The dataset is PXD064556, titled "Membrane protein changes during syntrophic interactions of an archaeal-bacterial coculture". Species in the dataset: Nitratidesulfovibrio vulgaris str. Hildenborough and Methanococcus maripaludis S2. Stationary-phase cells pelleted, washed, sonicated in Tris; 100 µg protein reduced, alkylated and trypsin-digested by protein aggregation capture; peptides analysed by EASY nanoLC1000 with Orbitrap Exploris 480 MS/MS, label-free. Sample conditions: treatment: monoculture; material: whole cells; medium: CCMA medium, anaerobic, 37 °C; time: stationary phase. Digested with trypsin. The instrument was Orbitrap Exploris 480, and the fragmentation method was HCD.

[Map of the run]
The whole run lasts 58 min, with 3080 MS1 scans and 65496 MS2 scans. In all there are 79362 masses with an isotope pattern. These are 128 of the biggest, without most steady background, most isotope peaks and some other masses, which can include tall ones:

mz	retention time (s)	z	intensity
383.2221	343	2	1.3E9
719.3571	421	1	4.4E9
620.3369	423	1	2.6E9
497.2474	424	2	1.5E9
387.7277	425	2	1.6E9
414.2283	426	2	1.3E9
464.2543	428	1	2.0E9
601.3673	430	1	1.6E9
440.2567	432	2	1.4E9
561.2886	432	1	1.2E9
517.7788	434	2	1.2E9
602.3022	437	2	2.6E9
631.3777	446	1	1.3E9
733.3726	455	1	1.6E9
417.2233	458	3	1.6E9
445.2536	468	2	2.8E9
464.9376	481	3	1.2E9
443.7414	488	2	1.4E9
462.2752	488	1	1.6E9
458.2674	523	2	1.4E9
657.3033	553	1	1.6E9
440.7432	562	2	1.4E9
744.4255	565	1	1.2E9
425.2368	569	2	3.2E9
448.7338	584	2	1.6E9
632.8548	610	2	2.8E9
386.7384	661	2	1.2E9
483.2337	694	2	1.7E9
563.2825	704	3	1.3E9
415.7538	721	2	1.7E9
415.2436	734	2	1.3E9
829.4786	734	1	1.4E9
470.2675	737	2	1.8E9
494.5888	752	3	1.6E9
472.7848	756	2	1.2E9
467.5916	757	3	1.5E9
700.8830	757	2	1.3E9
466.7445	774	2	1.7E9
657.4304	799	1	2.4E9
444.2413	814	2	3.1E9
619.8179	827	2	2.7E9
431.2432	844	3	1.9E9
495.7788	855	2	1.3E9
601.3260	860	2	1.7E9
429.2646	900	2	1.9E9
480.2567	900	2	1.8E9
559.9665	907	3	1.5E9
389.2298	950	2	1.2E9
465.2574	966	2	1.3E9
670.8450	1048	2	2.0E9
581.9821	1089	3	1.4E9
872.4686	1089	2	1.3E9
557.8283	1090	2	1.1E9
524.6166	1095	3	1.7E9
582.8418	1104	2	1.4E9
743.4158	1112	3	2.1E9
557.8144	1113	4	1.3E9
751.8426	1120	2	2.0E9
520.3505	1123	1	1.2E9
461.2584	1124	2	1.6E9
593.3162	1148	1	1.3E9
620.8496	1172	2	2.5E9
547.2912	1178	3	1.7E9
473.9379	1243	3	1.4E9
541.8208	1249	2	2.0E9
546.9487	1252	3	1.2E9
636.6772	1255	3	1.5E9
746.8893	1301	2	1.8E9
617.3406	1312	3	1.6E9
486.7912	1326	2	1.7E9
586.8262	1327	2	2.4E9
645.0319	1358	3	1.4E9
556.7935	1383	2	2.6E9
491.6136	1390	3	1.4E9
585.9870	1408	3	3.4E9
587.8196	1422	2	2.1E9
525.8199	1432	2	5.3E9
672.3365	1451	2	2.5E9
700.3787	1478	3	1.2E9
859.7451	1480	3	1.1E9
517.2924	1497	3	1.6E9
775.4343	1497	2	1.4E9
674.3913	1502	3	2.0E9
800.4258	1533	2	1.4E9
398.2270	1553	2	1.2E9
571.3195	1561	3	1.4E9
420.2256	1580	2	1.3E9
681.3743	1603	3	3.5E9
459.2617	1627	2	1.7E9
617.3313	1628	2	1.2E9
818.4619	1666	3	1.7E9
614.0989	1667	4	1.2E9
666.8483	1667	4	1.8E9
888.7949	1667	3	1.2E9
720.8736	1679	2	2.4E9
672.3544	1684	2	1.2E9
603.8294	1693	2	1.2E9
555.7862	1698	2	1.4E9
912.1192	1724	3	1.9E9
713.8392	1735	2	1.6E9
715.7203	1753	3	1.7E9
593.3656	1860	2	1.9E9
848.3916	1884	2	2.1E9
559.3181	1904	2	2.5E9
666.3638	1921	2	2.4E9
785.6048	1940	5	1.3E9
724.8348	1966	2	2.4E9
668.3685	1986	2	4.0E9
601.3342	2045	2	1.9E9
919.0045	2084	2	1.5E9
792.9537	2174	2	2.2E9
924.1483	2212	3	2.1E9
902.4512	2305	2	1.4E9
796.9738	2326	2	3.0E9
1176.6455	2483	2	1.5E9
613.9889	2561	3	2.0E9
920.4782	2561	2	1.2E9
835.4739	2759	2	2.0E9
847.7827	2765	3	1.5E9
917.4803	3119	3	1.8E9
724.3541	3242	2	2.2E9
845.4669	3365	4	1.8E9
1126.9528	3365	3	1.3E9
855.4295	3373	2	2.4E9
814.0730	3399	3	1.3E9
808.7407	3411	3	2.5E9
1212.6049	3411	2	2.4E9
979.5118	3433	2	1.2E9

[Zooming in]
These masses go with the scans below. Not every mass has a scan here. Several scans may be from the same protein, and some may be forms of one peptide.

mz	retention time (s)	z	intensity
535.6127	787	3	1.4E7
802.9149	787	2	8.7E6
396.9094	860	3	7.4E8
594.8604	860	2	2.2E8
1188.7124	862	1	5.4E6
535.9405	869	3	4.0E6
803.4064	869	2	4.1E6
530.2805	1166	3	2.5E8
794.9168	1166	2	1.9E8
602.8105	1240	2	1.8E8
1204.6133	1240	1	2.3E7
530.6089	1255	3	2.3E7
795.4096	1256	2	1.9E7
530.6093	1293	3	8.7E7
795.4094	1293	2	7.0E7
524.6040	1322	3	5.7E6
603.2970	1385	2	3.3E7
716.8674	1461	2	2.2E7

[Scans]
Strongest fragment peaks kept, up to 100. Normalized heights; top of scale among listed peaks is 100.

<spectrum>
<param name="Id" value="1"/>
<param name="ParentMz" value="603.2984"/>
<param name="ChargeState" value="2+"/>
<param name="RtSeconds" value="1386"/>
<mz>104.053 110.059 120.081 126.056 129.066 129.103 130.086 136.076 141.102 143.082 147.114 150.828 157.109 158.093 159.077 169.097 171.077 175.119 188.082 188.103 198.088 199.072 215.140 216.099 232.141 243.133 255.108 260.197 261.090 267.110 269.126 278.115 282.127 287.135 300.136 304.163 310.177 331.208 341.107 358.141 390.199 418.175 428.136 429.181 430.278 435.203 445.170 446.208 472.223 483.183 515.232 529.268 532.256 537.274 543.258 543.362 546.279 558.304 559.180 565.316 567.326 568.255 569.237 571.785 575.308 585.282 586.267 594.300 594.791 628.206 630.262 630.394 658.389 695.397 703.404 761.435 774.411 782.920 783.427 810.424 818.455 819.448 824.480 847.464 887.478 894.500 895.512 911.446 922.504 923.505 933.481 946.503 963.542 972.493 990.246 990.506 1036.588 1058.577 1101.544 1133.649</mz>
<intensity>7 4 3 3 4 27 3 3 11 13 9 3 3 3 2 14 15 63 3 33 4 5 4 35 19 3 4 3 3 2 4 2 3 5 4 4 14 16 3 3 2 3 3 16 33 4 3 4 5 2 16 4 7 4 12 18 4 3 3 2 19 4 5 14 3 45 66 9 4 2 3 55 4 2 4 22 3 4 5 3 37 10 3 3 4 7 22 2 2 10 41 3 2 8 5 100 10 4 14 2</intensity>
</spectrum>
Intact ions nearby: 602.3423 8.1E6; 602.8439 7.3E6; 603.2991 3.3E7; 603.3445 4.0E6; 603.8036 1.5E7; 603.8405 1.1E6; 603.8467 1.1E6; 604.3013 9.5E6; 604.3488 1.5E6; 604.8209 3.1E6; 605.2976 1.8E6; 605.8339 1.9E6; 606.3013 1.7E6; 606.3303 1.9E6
Peptide call: NTGN[+0.9840]GMSIVVGR
ID confidence: 90%
Identified fragments: 104.053 [imm. M], 157.109 [y1-H2O], 158.093 [y1-NH3], 159.077 [int. TG], 175.119 [y1], 188.103 [a2], 198.088 [b2-H2O], 199.072 [b2-NH3], 216.099 [b2], 232.141 [y2], 255.108 [b3-H2O], 331.208 [y3], 430.278 [y4], 445.170 [b5], 537.274 [y11-H2O++], 543.362 [y5], 546.279 [y11++], 559.180 [b6-NH3], 594.300 [precursor-H2O++], 594.791 [precursor-NH3++], 630.394 [y6], 761.435 [y7], 818.455 [y8], 933.481 [y9], 972.493 [y10-H2O], 990.506 [y10]

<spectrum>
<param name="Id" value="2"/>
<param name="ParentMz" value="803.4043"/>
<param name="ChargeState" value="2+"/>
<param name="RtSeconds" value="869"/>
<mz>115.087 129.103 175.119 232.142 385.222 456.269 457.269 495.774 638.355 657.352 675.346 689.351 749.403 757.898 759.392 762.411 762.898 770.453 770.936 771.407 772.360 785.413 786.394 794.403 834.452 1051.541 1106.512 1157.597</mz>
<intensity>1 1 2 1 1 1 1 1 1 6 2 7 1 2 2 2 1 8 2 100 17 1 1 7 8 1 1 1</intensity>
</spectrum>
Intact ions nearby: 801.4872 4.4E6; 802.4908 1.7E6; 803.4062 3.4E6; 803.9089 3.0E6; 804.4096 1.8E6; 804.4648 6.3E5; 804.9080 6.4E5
Peptide call: LDRNTGN[+0.9840]GM[+15.9949]SIVVGR
ID confidence: 80%
Identified fragments: 175.119 [y1], 232.142 [y2], 385.222 [b3], 657.352 [y13-CH4SO++], 689.351 [y13++], 770.453 [y8-CH4SO], 771.407 [precursor-CH4SO++], 772.360 [b7], 794.403 [precursor-H2O++], 834.452 [y8], 1157.597 [y12-CH4SO]

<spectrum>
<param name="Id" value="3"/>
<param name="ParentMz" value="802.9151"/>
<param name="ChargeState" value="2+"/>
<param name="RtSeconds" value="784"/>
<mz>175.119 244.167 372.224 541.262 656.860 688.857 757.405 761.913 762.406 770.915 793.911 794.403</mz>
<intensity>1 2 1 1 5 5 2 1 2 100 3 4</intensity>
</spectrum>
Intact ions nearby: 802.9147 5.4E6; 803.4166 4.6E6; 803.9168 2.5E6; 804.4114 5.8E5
Peptide call: LDRNTGNGM[+15.9949]SIVVGR
ID confidence: 60%
Identified fragments: 175.119 [y1], 656.860 [y13-CH4SO++], 688.857 [y13++], 770.915 [precursor-CH4SO++], 793.911 [precursor-H2O++], 794.403 [precursor-NH3++]

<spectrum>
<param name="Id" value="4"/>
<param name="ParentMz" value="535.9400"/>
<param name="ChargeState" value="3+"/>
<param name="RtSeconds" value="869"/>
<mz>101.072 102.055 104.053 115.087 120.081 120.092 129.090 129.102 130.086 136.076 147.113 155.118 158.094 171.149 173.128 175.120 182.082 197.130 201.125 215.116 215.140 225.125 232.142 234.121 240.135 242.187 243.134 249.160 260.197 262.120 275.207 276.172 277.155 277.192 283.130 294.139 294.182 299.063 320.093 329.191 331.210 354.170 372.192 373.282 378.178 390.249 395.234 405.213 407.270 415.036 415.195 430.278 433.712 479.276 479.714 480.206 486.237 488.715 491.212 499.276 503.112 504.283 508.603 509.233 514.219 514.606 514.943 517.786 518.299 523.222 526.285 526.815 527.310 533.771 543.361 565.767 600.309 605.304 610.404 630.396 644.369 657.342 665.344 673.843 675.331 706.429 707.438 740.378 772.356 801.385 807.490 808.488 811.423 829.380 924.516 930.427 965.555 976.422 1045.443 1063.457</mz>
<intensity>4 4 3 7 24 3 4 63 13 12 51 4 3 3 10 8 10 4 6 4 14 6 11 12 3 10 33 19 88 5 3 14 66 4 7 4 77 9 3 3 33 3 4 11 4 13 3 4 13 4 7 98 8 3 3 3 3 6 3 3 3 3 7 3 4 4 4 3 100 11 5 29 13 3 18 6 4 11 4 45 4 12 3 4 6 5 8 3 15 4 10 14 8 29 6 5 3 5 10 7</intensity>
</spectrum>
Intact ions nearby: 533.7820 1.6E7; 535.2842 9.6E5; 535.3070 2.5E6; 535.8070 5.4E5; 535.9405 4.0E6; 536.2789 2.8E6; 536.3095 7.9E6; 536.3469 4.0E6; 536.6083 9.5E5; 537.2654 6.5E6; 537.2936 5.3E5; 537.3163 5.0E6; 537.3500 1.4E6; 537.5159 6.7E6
Compared with scan 1, the neutral mass is about 400.22 Da heavier. The peaks in common include that scan's y1, y2, y3, y4, y5 and y6.
Peptide call: LDRNTGN[+0.9840]GM[+15.9949]SIVVGR
ID confidence: 98%
Identified fragments: 104.053 [imm. M], 158.094 [y1-NH3], 175.120 [y1], 201.125 [a2], 215.116 [y2-NH3], 232.142 [y2], 320.093 [int. N[+0.9840]GM[+15.9949]], 331.210 [y3], 415.195 [b8++], 430.278 [y4], 479.714 [b9-H2O++], 480.206 [b9-NH3++], 488.715 [b9++], 514.606 [precursor-CH4SO+++], 514.943 [precursor-CH4SO+++ iso1], 523.222 [b10-H2O++], 543.361 [y5], 600.309 [b5], 630.396 [y6], 657.342 [b6], 772.356 [b7], 801.385 [a8], 829.380 [b8], 976.422 [b9], 1045.443 [b10-H2O], 1063.457 [b10]

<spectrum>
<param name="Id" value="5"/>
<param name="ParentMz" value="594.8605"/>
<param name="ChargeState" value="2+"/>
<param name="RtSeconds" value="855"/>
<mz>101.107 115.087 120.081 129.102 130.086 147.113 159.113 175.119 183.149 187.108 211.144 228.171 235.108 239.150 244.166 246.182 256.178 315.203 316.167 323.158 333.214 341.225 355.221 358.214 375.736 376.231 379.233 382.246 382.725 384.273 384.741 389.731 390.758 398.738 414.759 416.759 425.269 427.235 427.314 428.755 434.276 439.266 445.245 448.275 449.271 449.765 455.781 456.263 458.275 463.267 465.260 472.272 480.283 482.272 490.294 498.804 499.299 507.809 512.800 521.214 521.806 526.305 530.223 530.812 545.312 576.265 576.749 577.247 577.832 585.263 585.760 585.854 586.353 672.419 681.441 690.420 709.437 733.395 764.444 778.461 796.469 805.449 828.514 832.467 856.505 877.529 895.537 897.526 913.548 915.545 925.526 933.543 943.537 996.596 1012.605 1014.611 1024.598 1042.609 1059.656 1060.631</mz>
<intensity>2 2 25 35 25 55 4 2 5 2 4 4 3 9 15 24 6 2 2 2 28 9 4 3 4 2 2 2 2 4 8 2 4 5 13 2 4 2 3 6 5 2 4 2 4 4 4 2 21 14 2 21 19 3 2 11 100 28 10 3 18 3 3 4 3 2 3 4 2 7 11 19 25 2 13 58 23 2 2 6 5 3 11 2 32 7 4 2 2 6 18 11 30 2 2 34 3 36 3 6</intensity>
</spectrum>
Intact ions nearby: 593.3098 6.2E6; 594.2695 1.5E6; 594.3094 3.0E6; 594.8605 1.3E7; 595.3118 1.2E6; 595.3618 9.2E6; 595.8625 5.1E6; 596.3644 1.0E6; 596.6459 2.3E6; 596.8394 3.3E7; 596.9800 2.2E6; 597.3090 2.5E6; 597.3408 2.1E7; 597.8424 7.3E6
Peptide call: VRKDPIFSVK
ID confidence: 99%
Identified fragments: 101.107 [imm. K], 120.081 [imm. F], 129.102 [y1-H2O], 130.086 [y1-NH3], 147.113 [y1], 159.113 [int. SV-CO], 183.149 [int. PI-CO], 187.108 [int. SV], 211.144 [int. PI], 228.171 [y2-H2O], 235.108 [int. FS], 239.150 [b2-NH3], 246.182 [y2], 256.178 [b2], 315.203 [y3-H2O], 333.214 [y3], 355.221 [b6++], 358.214 [int. PIF], 384.273 [b3], 428.755 [b7++], 445.245 [int. PIFS], 463.267 [b8-H2O++], 472.272 [b8++], 480.283 [y4], 482.272 [b4-NH3], 499.299 [b4], 512.800 [b9-H2O++], 521.806 [b9++], 585.854 [precursor-H2O++], 586.353 [precursor-H2O++ iso1], 681.441 [a6], 690.420 [y6], 709.437 [b6], 805.449 [y7], 828.514 [a7], 856.505 [b7], 915.545 [a8], 925.526 [b8-H2O], 933.543 [y8], 943.537 [b8], 1014.611 [a9], 1024.598 [b9-H2O], 1042.609 [b9]

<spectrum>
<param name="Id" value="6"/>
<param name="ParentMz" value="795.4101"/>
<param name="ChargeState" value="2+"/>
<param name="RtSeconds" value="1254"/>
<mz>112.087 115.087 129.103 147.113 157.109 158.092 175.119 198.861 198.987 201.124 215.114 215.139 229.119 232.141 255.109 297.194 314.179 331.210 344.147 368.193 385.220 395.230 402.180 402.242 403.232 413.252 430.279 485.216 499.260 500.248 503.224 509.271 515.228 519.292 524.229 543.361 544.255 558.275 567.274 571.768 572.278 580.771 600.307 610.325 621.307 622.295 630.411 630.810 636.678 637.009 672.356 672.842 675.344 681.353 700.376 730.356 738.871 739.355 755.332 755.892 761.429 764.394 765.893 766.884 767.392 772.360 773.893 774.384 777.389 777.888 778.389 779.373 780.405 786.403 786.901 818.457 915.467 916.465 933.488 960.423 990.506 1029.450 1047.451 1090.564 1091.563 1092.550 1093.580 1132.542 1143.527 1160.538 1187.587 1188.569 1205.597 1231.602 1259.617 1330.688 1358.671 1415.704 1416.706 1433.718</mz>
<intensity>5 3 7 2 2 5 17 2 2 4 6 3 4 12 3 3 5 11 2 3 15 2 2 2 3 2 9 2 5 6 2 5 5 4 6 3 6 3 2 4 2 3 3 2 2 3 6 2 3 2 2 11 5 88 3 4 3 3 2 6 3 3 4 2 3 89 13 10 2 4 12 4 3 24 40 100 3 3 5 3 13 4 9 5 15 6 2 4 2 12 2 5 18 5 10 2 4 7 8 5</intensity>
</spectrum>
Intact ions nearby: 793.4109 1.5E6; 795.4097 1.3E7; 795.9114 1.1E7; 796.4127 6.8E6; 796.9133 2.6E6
Against scan 4, this peptide measures about 15.99 Da lighter. Shared peaks include scan 4's b5, b7, y1, y2, y3, y4 and y5. Moved by the same mass: scan 4's b9 to 960.423, b10 to 1047.451.
Peptide call: LDRNTGN[+0.9840]GMSIVVGR
ID confidence: 99%
Identified fragments: 112.087 [imm. R-NH3], 157.109 [y1-H2O], 158.092 [y1-NH3], 175.119 [y1], 201.124 [a2], 215.114 [y2-NH3], 229.119 [b2], 232.141 [y2], 314.179 [y3-NH3], 331.210 [y3], 368.193 [b3-NH3], 385.220 [b3], 413.252 [y4-NH3], 430.279 [y4], 499.260 [b4], 515.228 [b10-H2O++], 524.229 [b10++], 543.361 [y5], 571.768 [b11-H2O++], 580.771 [b11++], 600.307 [b5], 621.307 [b12-H2O++], 672.356 [y13-H2O++], 672.842 [y13-NH3++], 681.353 [y13++], 730.356 [y14-NH3++], 738.871 [y14++], 755.332 [b7-NH3], 761.429 [y7], 772.360 [b7], 786.403 [precursor-H2O++], 786.901 [precursor-NH3++], 818.457 [y8], 915.467 [y9-H2O], 916.465 [y9-NH3], 933.488 [y9], 960.423 [b9], 990.506 [y10], 1029.450 [b10-H2O], 1047.451 [b10], 1091.563 [y11], 1132.542 [a11], 1143.527 [b11-NH3], 1160.538 [b11], 1187.587 [y12-H2O], 1188.569 [y12-NH3], 1205.597 [y12], 1259.617 [b12], 1330.688 [a13], 1358.671 [b13], 1415.704 [b14], 1416.706 [b14 iso1]

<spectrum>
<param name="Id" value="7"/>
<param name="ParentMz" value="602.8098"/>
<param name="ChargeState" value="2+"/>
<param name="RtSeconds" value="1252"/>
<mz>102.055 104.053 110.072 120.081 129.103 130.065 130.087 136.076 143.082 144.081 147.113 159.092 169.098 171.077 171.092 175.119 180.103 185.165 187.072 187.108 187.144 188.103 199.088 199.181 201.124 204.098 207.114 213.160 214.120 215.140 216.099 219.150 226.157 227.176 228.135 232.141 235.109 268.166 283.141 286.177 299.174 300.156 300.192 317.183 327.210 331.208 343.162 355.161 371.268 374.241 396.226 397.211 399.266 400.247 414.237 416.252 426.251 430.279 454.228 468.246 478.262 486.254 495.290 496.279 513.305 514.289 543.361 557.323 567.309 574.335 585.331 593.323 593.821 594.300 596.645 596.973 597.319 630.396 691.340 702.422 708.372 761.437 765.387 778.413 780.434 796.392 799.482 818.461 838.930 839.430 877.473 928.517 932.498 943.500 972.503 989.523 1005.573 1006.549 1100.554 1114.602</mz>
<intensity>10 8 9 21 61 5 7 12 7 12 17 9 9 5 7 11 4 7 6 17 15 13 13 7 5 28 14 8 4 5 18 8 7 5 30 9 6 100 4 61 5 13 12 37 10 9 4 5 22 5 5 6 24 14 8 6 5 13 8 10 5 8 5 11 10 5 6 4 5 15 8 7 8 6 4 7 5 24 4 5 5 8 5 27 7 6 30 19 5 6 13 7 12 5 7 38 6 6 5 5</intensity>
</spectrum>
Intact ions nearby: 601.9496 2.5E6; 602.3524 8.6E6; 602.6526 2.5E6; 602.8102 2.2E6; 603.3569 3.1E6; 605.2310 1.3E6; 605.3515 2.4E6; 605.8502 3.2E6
Compared with scan 1, this peptide measures about 0.98 Da lighter. The peaks in common include scan 1's y1, y2, y3, y4, y5, y6, y7 and y8. Shifted by that mass: that scan's y9 to 932.498, y10 to 989.523.
Peptide call: NTGNGMSIVVGR
ID confidence: 99%
Identified fragments: 104.053 [imm. M], 175.119 [y1], 188.103 [a2], 216.099 [b2], 232.141 [y2], 331.208 [y3], 430.279 [y4], 543.361 [y5], 594.300 [precursor-NH3++], 630.396 [y6], 761.437 [y7], 818.461 [y8], 932.498 [y9], 972.503 [y10-NH3], 989.523 [y10]

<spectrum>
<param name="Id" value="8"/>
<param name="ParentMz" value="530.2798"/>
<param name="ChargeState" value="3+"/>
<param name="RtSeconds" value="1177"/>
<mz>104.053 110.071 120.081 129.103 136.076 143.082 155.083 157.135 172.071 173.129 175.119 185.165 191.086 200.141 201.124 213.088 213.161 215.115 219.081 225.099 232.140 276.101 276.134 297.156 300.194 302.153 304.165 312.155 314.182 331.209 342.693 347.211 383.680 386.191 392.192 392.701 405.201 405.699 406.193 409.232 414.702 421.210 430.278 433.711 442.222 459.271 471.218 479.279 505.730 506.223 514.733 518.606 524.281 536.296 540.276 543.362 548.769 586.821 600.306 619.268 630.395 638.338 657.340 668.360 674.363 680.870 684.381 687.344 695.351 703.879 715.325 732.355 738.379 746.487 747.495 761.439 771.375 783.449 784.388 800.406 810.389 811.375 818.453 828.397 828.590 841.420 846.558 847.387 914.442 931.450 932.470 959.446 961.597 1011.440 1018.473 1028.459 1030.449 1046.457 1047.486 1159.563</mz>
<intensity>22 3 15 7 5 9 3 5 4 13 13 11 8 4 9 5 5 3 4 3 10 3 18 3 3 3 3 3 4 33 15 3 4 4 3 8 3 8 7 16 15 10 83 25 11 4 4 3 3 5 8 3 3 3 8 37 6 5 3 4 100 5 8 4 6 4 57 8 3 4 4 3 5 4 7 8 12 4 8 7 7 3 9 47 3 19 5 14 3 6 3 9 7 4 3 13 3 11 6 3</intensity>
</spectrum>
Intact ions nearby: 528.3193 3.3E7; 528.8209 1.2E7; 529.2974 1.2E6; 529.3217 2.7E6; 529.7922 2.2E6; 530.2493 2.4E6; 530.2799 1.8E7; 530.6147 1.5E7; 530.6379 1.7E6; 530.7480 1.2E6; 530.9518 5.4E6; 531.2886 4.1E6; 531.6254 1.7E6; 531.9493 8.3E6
Compared with scan 6, this peptide measures about 0.99 Da lighter. The peaks in common include scan 6's b5, y1, y2, y3, y4, y5, y7 and y8. Shifted by that mass, divided by the ion's charge: that scan's b7 to 771.375, b9 to 959.446, b10 to 1046.457, b11 to 1159.563, y13++ to 680.870.
Peptide call: LDRNTGNGMSIVVGR
ID confidence: 99%
Identified fragments: 104.053 [imm. M], 172.071 [int. GN], 175.119 [y1], 185.165 [int. IV-CO], 201.124 [a2], 213.161 [int. IV], 215.115 [y2-NH3], 232.140 [y2], 300.194 [int. SIV], 314.182 [y3-NH3], 331.209 [y3], 386.191 [b7++], 405.699 [b8-H2O++], 406.193 [b8-NH3++], 414.702 [b8++], 430.278 [y4], 471.218 [b9-H2O++], 514.733 [b10-H2O++], 524.281 [precursor-H2O+++], 543.362 [y5], 600.306 [b5], 630.395 [y6], 657.340 [b6], 680.870 [y13++], 738.379 [y14++], 761.439 [y7], 771.375 [b7], 800.406 [a8], 810.389 [b8-H2O], 811.375 [b8-NH3], 818.453 [y8], 828.397 [b8], 959.446 [b9], 1018.473 [a10], 1028.459 [b10-H2O], 1046.457 [b10], 1159.563 [b11]
Another precursor seems to contribute: SMGPFMPHR/2 at m/z 530.25, with 219.081 [b2], 276.101 [b3], 409.232 [y3], 540.276 [y4], 687.344 [y5], 784.388 [y6], 841.420 [y7]

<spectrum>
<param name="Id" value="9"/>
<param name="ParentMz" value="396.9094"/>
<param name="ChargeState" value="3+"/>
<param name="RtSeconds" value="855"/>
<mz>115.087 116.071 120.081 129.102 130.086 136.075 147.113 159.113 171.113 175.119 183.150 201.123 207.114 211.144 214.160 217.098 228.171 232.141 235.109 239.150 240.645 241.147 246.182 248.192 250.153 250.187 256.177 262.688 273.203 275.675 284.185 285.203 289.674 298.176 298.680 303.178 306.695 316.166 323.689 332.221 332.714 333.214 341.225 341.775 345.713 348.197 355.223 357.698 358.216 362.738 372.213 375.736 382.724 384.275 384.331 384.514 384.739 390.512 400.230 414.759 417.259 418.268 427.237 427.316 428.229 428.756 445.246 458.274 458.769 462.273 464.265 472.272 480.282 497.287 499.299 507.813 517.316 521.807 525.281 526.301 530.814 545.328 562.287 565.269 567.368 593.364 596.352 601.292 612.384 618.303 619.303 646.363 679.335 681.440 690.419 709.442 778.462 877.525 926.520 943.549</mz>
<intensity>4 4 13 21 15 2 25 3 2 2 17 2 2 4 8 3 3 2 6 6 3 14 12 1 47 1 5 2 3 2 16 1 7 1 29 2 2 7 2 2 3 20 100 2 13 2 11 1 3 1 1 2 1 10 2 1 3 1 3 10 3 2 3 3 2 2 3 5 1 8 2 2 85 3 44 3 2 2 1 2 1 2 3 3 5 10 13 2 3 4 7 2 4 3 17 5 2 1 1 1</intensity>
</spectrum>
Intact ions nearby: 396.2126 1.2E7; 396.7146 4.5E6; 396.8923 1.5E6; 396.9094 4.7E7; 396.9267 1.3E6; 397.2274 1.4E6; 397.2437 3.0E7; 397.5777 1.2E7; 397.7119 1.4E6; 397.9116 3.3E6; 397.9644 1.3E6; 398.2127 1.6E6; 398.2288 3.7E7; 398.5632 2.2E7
Same neutral mass as scan 5, in a different charge state and at about the same time. The peaks in common include that scan's b7++, b8++, b9++, y1, y2, y3, y4 and y6.
Peptide call: VRKDPIFSVK
ID confidence: 99%
Identified fragments: 120.081 [b2-NH3++], 129.102 [y1-H2O], 130.086 [y1-NH3], 147.113 [y1], 183.150 [int. PI-CO], 207.114 [int. FS-CO], 211.144 [int. PI], 217.098 [int. FS-H2O], 228.171 [y2-H2O], 235.109 [int. FS], 239.150 [b2-NH3], 240.645 [y4++], 241.147 [b4-H2O++], 246.182 [y2], 250.153 [b4++], 256.177 [b2], 285.203 [int. RK], 289.674 [b5-H2O++], 298.680 [b5++], 333.214 [y3], 345.713 [y6++], 355.223 [b6++], 358.216 [int. PIF], 384.275 [b3], 400.230 [int. RKD], 428.756 [b7++], 445.246 [int. PIFS], 458.274 [y8-H2O++], 462.273 [y4-H2O], 472.272 [b8++], 480.282 [y4], 497.287 [int. RKDP], 499.299 [b4], 521.807 [b9++], 545.328 [y9++], 593.364 [y5], 596.352 [b5], 681.440 [a6], 690.419 [y6], 709.442 [b6]

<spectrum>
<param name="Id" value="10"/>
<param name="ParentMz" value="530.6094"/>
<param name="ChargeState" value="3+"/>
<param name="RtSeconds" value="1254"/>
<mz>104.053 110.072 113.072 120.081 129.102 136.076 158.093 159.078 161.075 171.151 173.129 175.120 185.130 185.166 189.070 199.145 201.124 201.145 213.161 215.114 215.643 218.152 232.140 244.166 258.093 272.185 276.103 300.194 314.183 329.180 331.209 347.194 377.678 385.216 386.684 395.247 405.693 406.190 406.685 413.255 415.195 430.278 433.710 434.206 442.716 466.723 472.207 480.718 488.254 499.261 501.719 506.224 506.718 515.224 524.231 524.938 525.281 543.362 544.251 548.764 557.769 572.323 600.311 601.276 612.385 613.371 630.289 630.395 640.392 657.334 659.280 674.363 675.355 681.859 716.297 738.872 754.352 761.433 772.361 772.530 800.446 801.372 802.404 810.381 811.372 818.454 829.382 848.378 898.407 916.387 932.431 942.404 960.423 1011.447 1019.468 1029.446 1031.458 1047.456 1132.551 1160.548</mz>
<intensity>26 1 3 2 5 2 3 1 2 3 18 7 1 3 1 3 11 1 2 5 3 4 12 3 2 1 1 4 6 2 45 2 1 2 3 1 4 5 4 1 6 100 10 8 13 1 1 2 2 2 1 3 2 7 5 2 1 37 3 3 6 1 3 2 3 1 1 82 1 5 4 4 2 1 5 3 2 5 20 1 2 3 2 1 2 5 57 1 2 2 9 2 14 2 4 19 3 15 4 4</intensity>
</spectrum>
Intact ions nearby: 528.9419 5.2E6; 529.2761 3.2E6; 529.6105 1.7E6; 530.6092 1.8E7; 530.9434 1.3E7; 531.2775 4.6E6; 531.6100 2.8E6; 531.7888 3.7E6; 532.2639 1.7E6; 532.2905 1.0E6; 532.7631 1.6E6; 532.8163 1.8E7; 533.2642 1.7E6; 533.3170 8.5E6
The same neutral mass as scan 6, in a different charge state and at about the same time. Recurring here: scan 6's y1, y2, y3, y4, y5, y7, y8 and y14++.
Peptide call: LDRNTGN[+0.9840]GMSIVVGR
ID confidence: 99%
Identified fragments: 104.053 [imm. M], 158.093 [y1-NH3], 159.078 [int. TG], 161.075 [int. GM-CO], 171.151 [int. VV-CO], 175.120 [y1], 185.166 [int. IV-CO], 189.070 [int. GM], 199.145 [int. VV], 201.124 [a2], 213.161 [int. IV], 215.114 [y2-NH3], 215.643 [y4++], 232.140 [y2], 258.093 [int. GMS-H2O], 272.185 [y5++], 276.103 [int. GMS], 300.194 [int. SIV], 314.183 [y3-NH3], 331.209 [y3], 377.678 [b7-H2O++], 385.216 [b3], 386.684 [b7++], 406.190 [b8-H2O++], 406.685 [b8-NH3++], 413.255 [y4-NH3], 415.195 [b8++], 430.278 [y4], 480.718 [b9++], 499.261 [b4], 515.224 [b10-H2O++], 524.231 [b10++], 524.938 [precursor-NH3+++], 543.362 [y5], 600.311 [b5], 612.385 [y6-H2O], 613.371 [y6-NH3], 630.395 [y6], 657.334 [b6], 738.872 [y14++], 754.352 [b7-H2O], 761.433 [y7], 772.361 [b7], 800.446 [y8-H2O], 811.372 [b8-H2O], 818.454 [y8], 829.382 [b8], 932.431 [a9], 942.404 [b9-H2O], 960.423 [b9], 1029.446 [b10-H2O], 1047.456 [b10], 1132.551 [a11], 1160.548 [b11]

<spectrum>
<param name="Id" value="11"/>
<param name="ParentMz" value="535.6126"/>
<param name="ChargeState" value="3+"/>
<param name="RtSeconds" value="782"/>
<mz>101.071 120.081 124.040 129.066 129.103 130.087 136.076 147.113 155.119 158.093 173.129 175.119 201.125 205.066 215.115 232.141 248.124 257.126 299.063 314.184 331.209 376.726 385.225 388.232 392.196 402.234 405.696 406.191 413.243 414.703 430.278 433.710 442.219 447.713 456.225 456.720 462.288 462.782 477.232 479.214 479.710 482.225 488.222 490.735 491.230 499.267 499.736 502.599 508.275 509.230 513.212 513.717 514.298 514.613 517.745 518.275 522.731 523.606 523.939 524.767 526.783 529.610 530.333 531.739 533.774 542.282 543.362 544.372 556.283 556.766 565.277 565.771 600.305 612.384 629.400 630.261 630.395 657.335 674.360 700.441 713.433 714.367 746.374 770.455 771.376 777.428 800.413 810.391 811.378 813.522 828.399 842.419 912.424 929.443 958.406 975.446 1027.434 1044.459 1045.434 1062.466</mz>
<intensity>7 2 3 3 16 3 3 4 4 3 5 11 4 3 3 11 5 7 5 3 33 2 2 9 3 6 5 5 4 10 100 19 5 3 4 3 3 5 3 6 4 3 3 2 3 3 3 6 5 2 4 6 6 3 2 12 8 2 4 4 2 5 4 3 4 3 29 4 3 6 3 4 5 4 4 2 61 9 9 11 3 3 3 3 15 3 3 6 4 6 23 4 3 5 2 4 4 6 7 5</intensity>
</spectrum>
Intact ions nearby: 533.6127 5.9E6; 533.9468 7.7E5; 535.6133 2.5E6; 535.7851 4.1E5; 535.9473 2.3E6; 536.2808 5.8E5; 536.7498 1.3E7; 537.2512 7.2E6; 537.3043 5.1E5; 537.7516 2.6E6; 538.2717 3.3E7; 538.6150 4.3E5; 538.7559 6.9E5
Relative to scan 4, the neutral mass is about 0.98 Da lighter. The peaks in common include that scan's b6, y1, y2, y3, y4, y5 and y6. Shifted by that mass, divided by the ion's charge: that scan's b7 to 771.376, b8 to 828.399, b8++ to 414.703, b9++ to 488.222, b10 to 1062.466.
Peptide call: LDRNTGNGM[+15.9949]SIVVGR
ID confidence: 99%
Identified fragments: 158.093 [y1-NH3], 175.119 [y1], 201.125 [a2], 205.066 [int. GM[+15.9949]], 215.115 [y2-NH3], 232.141 [y2], 314.184 [y3-NH3], 331.209 [y3], 385.225 [b3], 405.696 [b8-H2O++], 406.191 [b8-NH3++], 414.703 [b8++], 430.278 [y4], 479.214 [b9-H2O++], 479.710 [b9-NH3++], 488.222 [b9++], 499.267 [b4], 522.731 [b10-H2O++], 529.610 [precursor-H2O+++], 531.739 [b10++], 543.362 [y5], 612.384 [y6-H2O], 630.395 [y6], 657.335 [b6], 713.433 [y7-CH4SO], 746.374 [y14++], 770.455 [y8-CH4SO], 771.376 [b7], 777.428 [y7], 810.391 [b8-H2O], 811.378 [b8-NH3], 828.399 [b8], 958.406 [b9-NH3], 1044.459 [b10-H2O], 1045.434 [b10-NH3], 1062.466 [b10]

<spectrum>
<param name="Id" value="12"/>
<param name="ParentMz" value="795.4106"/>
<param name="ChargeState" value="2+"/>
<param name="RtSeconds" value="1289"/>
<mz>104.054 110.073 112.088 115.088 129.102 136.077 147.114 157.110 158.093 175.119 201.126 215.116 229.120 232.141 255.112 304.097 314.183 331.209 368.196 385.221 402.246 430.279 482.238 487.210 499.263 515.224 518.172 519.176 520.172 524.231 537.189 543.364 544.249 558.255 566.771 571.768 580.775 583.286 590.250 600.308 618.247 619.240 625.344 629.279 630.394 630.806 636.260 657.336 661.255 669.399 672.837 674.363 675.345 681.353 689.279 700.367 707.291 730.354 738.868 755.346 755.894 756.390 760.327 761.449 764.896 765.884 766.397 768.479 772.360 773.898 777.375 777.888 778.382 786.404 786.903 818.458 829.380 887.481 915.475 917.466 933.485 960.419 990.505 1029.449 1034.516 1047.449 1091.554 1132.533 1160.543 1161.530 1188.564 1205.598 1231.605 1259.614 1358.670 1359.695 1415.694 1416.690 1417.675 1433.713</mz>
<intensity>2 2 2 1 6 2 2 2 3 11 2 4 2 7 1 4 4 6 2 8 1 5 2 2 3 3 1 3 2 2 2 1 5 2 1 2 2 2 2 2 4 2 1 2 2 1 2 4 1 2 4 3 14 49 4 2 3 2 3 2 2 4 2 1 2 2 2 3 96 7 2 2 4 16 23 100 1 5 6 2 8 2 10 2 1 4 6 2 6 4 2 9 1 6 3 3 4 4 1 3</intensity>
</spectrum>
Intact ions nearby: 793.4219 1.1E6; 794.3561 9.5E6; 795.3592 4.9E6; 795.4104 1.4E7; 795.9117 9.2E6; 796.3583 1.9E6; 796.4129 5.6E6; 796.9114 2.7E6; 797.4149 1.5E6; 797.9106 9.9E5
The same neutral mass as scan 10, at another charge. The peaks in common include that scan's y1, y2, y3, y4, y5, y6, y8 and y14++.
Peptide call: LDRNTGN[+0.9840]GMSIVVGR
ID confidence: 99%
Identified fragments: 104.054 [imm. M], 112.088 [imm. R-NH3], 157.110 [y1-H2O], 158.093 [y1-NH3], 175.119 [y1], 201.126 [a2], 215.116 [y2-NH3], 229.120 [b2], 232.141 [y2], 304.097 [int. N[+0.9840]GM], 314.183 [y3-NH3], 331.209 [y3], 368.196 [b3-NH3], 385.221 [b3], 430.279 [y4], 482.238 [b4-NH3], 499.263 [b4], 515.224 [b10-H2O++], 524.231 [b10++], 543.364 [y5], 571.768 [b11-H2O++], 580.775 [b11++], 583.286 [b5-NH3], 600.308 [b5], 630.394 [y6], 657.336 [b6], 672.837 [y13-NH3++], 681.353 [y13++], 730.354 [y14-NH3++], 738.868 [y14++], 772.360 [b7], 786.404 [precursor-H2O++], 786.903 [precursor-NH3++], 818.458 [y8], 829.380 [b8], 915.475 [y9-H2O], 933.485 [y9], 960.419 [b9], 990.505 [y10], 1029.449 [b10-H2O], 1047.449 [b10], 1091.554 [y11], 1160.543 [b11], 1188.564 [y12-NH3], 1205.598 [y12], 1231.605 [a12], 1259.614 [b12], 1358.670 [b13], 1415.694 [b14], 1416.690 [b14 iso1]

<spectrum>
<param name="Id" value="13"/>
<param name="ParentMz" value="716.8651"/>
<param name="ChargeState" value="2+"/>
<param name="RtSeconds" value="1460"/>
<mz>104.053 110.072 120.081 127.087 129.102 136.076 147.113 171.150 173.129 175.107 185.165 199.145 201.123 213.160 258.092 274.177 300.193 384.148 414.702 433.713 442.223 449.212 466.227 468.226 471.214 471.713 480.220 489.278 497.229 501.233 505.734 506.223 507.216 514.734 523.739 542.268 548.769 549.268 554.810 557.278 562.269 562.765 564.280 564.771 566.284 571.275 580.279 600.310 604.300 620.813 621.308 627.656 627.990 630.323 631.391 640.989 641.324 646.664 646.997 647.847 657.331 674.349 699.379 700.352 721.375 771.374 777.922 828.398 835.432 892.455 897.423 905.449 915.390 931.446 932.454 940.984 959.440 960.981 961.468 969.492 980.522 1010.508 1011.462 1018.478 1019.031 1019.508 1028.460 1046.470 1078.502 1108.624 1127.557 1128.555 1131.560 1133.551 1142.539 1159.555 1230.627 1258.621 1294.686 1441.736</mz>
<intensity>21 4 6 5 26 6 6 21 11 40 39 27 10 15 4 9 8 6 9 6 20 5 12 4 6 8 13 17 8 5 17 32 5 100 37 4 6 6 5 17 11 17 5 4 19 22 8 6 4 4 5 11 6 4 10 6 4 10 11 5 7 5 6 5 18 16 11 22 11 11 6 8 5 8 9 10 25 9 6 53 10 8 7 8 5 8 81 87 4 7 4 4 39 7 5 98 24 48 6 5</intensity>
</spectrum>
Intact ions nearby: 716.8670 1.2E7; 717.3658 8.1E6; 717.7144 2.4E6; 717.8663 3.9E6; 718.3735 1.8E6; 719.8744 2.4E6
Relative to scan 8, this peptide measures about 156.10 Da lighter. Recurring here: scan 8's b5, b6, b7, b8, b8++, b9, b10 and b11. Moved by the same mass: scan 8's y3 to 175.107 (y2 here), y4 to 274.177 (y3 here).
Peptide call: LDRNTGNGMSIVVG
ID confidence: 99%
Identified fragments: 104.053 [imm. M], 171.150 [int. VV-CO], 175.107 [y2], 185.165 [int. IV-CO], 199.145 [int. VV], 201.123 [a2], 213.160 [int. IV], 274.177 [y3], 300.193 [int. SIV], 414.702 [b8++], 471.214 [b9-H2O++], 471.713 [b9-NH3++], 480.220 [b9++], 514.734 [b10-H2O++], 523.739 [b10++], 571.275 [b11-H2O++], 580.279 [b11++], 600.310 [b5], 620.813 [b12-H2O++], 621.308 [b12-NH3++], 657.331 [b6], 771.374 [b7], 828.398 [b8], 931.446 [a9], 932.454 [a9 iso1], 959.440 [b9], 1018.478 [a10], 1028.460 [b10-H2O], 1046.470 [b10], 1131.560 [a11], 1142.539 [b11-NH3], 1159.555 [b11], 1230.627 [a12], 1258.621 [b12]

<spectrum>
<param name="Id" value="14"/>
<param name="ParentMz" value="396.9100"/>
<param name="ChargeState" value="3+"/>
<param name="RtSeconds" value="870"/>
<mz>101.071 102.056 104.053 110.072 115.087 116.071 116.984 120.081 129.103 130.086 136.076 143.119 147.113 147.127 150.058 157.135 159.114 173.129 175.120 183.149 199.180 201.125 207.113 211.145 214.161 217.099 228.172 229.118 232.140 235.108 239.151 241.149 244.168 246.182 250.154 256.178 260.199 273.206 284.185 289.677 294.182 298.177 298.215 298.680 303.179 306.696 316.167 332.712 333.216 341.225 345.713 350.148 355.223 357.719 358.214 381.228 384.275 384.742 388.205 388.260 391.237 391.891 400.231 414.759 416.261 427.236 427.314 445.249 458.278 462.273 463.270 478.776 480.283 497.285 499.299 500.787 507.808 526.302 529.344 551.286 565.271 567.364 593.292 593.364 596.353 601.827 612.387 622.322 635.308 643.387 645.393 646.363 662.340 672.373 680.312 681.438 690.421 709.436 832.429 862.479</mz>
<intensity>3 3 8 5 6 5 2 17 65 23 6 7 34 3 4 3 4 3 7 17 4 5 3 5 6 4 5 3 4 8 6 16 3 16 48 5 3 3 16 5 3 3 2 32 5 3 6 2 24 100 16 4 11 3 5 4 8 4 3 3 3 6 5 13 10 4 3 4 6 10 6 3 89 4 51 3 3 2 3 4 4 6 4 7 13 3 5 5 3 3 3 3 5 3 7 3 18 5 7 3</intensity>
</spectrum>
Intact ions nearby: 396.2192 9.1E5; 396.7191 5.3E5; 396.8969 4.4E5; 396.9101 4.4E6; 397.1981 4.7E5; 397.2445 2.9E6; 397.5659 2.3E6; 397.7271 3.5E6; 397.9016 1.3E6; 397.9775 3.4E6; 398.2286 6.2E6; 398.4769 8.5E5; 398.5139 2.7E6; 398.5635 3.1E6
The same neutral mass as scan 5, in a different charge state and at about the same time. Shared peaks include scan 5's b4, b6, b6++, y1, y2, y3, y4 and y6.
Peptide call: VRKDPIFSVK
ID confidence: 99%
Identified fragments: 120.081 [b2-NH3++], 129.103 [y1-H2O], 130.086 [y1-NH3], 147.113 [y1], 183.149 [int. PI-CO], 207.113 [int. FS-CO], 211.145 [int. PI], 217.099 [int. FS-H2O], 228.172 [y2-H2O], 235.108 [int. FS], 239.151 [b2-NH3], 241.149 [b4-H2O++], 246.182 [y2], 250.154 [b4++], 256.178 [b2], 289.677 [b5-H2O++], 298.680 [b5++], 333.216 [y3], 345.713 [y6++], 355.223 [b6++], 358.214 [int. PIF], 384.275 [b3], 391.237 [precursor-NH3+++], 400.231 [int. RKD], 445.249 [int. PIFS], 462.273 [y4-H2O], 463.270 [b8-H2O++], 480.283 [y4], 497.285 [int. RKDP], 499.299 [b4], 593.364 [y5], 596.353 [b5], 681.438 [a6], 690.421 [y6], 709.436 [b6]
Another precursor seems to contribute: M[+15.9949]NILAGR/2 at m/z 395.72, with 175.120 [y1], 232.140 [y2], 303.179 [y3], 416.261 [y4], 529.344 [y5], 643.387 [y6]

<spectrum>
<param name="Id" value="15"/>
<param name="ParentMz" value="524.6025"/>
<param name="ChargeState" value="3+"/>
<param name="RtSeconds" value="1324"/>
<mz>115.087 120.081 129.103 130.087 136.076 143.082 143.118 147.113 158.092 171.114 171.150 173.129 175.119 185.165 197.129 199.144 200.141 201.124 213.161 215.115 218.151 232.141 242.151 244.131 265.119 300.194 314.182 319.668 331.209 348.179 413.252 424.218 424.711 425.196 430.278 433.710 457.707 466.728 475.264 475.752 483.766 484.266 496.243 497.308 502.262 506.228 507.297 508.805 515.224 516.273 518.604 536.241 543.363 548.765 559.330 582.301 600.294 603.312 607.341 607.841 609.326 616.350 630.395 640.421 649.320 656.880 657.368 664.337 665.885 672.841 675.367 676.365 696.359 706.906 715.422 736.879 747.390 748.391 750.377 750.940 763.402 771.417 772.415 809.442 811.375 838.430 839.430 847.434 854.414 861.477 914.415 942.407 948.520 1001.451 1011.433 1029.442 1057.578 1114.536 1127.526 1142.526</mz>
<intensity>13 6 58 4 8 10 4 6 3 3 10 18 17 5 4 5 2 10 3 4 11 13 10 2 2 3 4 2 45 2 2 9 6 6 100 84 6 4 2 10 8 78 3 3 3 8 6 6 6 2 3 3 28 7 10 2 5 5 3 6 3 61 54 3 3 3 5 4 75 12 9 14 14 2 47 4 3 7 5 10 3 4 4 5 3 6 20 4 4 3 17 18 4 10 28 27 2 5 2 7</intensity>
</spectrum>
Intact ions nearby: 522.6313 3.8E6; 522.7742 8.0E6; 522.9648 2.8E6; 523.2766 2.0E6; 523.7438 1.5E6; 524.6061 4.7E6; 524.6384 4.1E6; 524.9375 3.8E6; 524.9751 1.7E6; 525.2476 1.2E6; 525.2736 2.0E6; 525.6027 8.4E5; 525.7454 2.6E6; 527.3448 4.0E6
Compared with scan 8, this peptide measures about 17.03 Da lighter. The peaks in common include scan 8's y1, y2, y3, y4, y5 and y6. Shifted by that mass: scan 8's b8 to 811.375, b9 to 942.407, b10 to 1029.442, b11 to 1142.526.
Peptide call: LDRNTGN[-17.0265]GMSIVVGR
ID confidence: 60%
Other candidates: LDRN[-17.0265]TGNGMSIVVGR [10%]
The site of the modification is ambiguous.
Identified fragments, taking the likeliest candidate: 158.092 [y1-NH3], 175.119 [y1], 201.124 [a2], 215.115 [y2-NH3], 232.141 [y2], 300.194 [int. SIV], 314.182 [y3-NH3], 331.209 [y3], 413.252 [y4-NH3], 430.278 [y4], 515.224 [b10++], 518.604 [precursor-H2O+++], 543.363 [y5], 582.301 [b5-H2O], 630.395 [y6], 811.375 [b8], 914.415 [a9], 942.407 [b9], 1001.451 [a10], 1011.433 [b10-H2O], 1029.442 [b10], 1114.536 [a11], 1142.526 [b11]

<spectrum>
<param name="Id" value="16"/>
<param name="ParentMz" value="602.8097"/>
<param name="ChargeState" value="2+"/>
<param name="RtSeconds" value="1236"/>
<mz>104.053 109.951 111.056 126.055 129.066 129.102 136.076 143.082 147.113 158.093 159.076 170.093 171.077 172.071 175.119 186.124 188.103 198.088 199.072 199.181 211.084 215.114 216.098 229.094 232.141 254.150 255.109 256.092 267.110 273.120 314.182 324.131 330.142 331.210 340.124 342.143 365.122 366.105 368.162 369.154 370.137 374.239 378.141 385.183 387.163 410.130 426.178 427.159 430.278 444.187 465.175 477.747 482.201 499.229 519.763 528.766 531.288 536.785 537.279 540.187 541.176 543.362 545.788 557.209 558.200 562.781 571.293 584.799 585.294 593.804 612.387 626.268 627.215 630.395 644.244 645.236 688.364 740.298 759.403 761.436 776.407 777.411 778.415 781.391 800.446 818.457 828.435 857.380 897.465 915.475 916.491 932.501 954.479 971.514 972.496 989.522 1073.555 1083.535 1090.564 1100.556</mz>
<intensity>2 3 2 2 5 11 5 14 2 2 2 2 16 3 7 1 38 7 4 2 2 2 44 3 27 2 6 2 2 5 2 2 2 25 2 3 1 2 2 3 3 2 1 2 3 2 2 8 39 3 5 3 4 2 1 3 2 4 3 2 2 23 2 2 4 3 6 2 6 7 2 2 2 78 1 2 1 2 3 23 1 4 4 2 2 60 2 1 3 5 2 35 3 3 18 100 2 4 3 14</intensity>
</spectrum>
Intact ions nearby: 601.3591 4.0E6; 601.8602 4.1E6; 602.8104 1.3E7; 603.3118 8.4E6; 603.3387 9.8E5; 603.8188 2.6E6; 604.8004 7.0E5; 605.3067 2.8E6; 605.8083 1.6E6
Same precursor as scan 7 and at about the same time. Recurring here: scan 7's y3, y4, y5, y6, y7, y8, y9 and y10.
Peptide call: NTGNGMSIVVGR
ID confidence: 99%
Identified fragments: 104.053 [imm. M], 158.093 [y1-NH3], 159.076 [int. TG], 172.071 [int. GN], 175.119 [y1], 188.103 [a2], 198.088 [b2-H2O], 199.072 [b2-NH3], 215.114 [y2-NH3], 216.098 [b2], 229.094 [int. GNG], 232.141 [y2], 255.109 [b3-H2O], 256.092 [b3-NH3], 273.120 [b3], 314.182 [y3-NH3], 330.142 [int. TGNG], 331.210 [y3], 369.154 [b4-H2O], 370.137 [b4-NH3], 387.163 [b4], 426.178 [b5-H2O], 427.159 [b5-NH3], 430.278 [y4], 444.187 [b5], 536.785 [y11-H2O++], 537.279 [y11-NH3++], 543.362 [y5], 545.788 [y11++], 557.209 [b6-H2O], 558.200 [b6-NH3], 593.804 [precursor-H2O++], 612.387 [y6-H2O], 630.395 [y6], 644.244 [b7-H2O], 645.236 [b7-NH3], 761.436 [y7], 800.446 [y8-H2O], 818.457 [y8], 857.380 [b9-NH3], 915.475 [y9-NH3], 932.501 [y9], 971.514 [y10-H2O], 972.496 [y10-NH3], 989.522 [y10], 1090.564 [y11]

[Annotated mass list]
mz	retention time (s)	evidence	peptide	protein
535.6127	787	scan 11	LDRNTGNGM[+15.9949]SIVVGR	asd
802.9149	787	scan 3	LDRNTGNGM[+15.9949]SIVVGR (uncertain)	asd, if the peptide is right
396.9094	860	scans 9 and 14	VRKDPIFSVK	asd
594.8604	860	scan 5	VRKDPIFSVK	asd
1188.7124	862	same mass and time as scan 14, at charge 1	VRKDPIFSVK	asd
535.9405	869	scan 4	LDRNTGN[+0.9840]GM[+15.9949]SIVVGR	asd
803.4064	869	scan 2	LDRNTGN[+0.9840]GM[+15.9949]SIVVGR (uncertain)	asd, if the peptide is right
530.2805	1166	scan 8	LDRNTGNGMSIVVGR	asd
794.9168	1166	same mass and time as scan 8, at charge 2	LDRNTGNGMSIVVGR	asd
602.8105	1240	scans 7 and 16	NTGNGMSIVVGR	asd
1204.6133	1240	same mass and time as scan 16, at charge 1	NTGNGMSIVVGR	asd
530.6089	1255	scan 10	LDRNTGN[+0.9840]GMSIVVGR	asd
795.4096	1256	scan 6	LDRNTGN[+0.9840]GMSIVVGR	asd
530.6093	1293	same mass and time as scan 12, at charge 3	LDRNTGN[+0.9840]GMSIVVGR	asd
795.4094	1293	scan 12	LDRNTGN[+0.9840]GMSIVVGR	asd
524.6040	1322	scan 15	LDRNTGN[-17.0265]GMSIVVGR (uncertain)	asd, if the peptide is right
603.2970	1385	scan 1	NTGN[+0.9840]GMSIVVGR	asd
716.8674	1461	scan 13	LDRNTGNGMSIVVG	asd

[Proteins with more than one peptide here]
- Scans 1, 4, 5, 6, 7, 8, 9, 10, 11, 12, 13, 14 and 16: 4 peptides of Aspartate-semialdehyde dehydrogenase (asd, Q6LXG0). These scans cover residues 296-320 of its 348 residues. Scans 2, 3 and 15 may belong here too.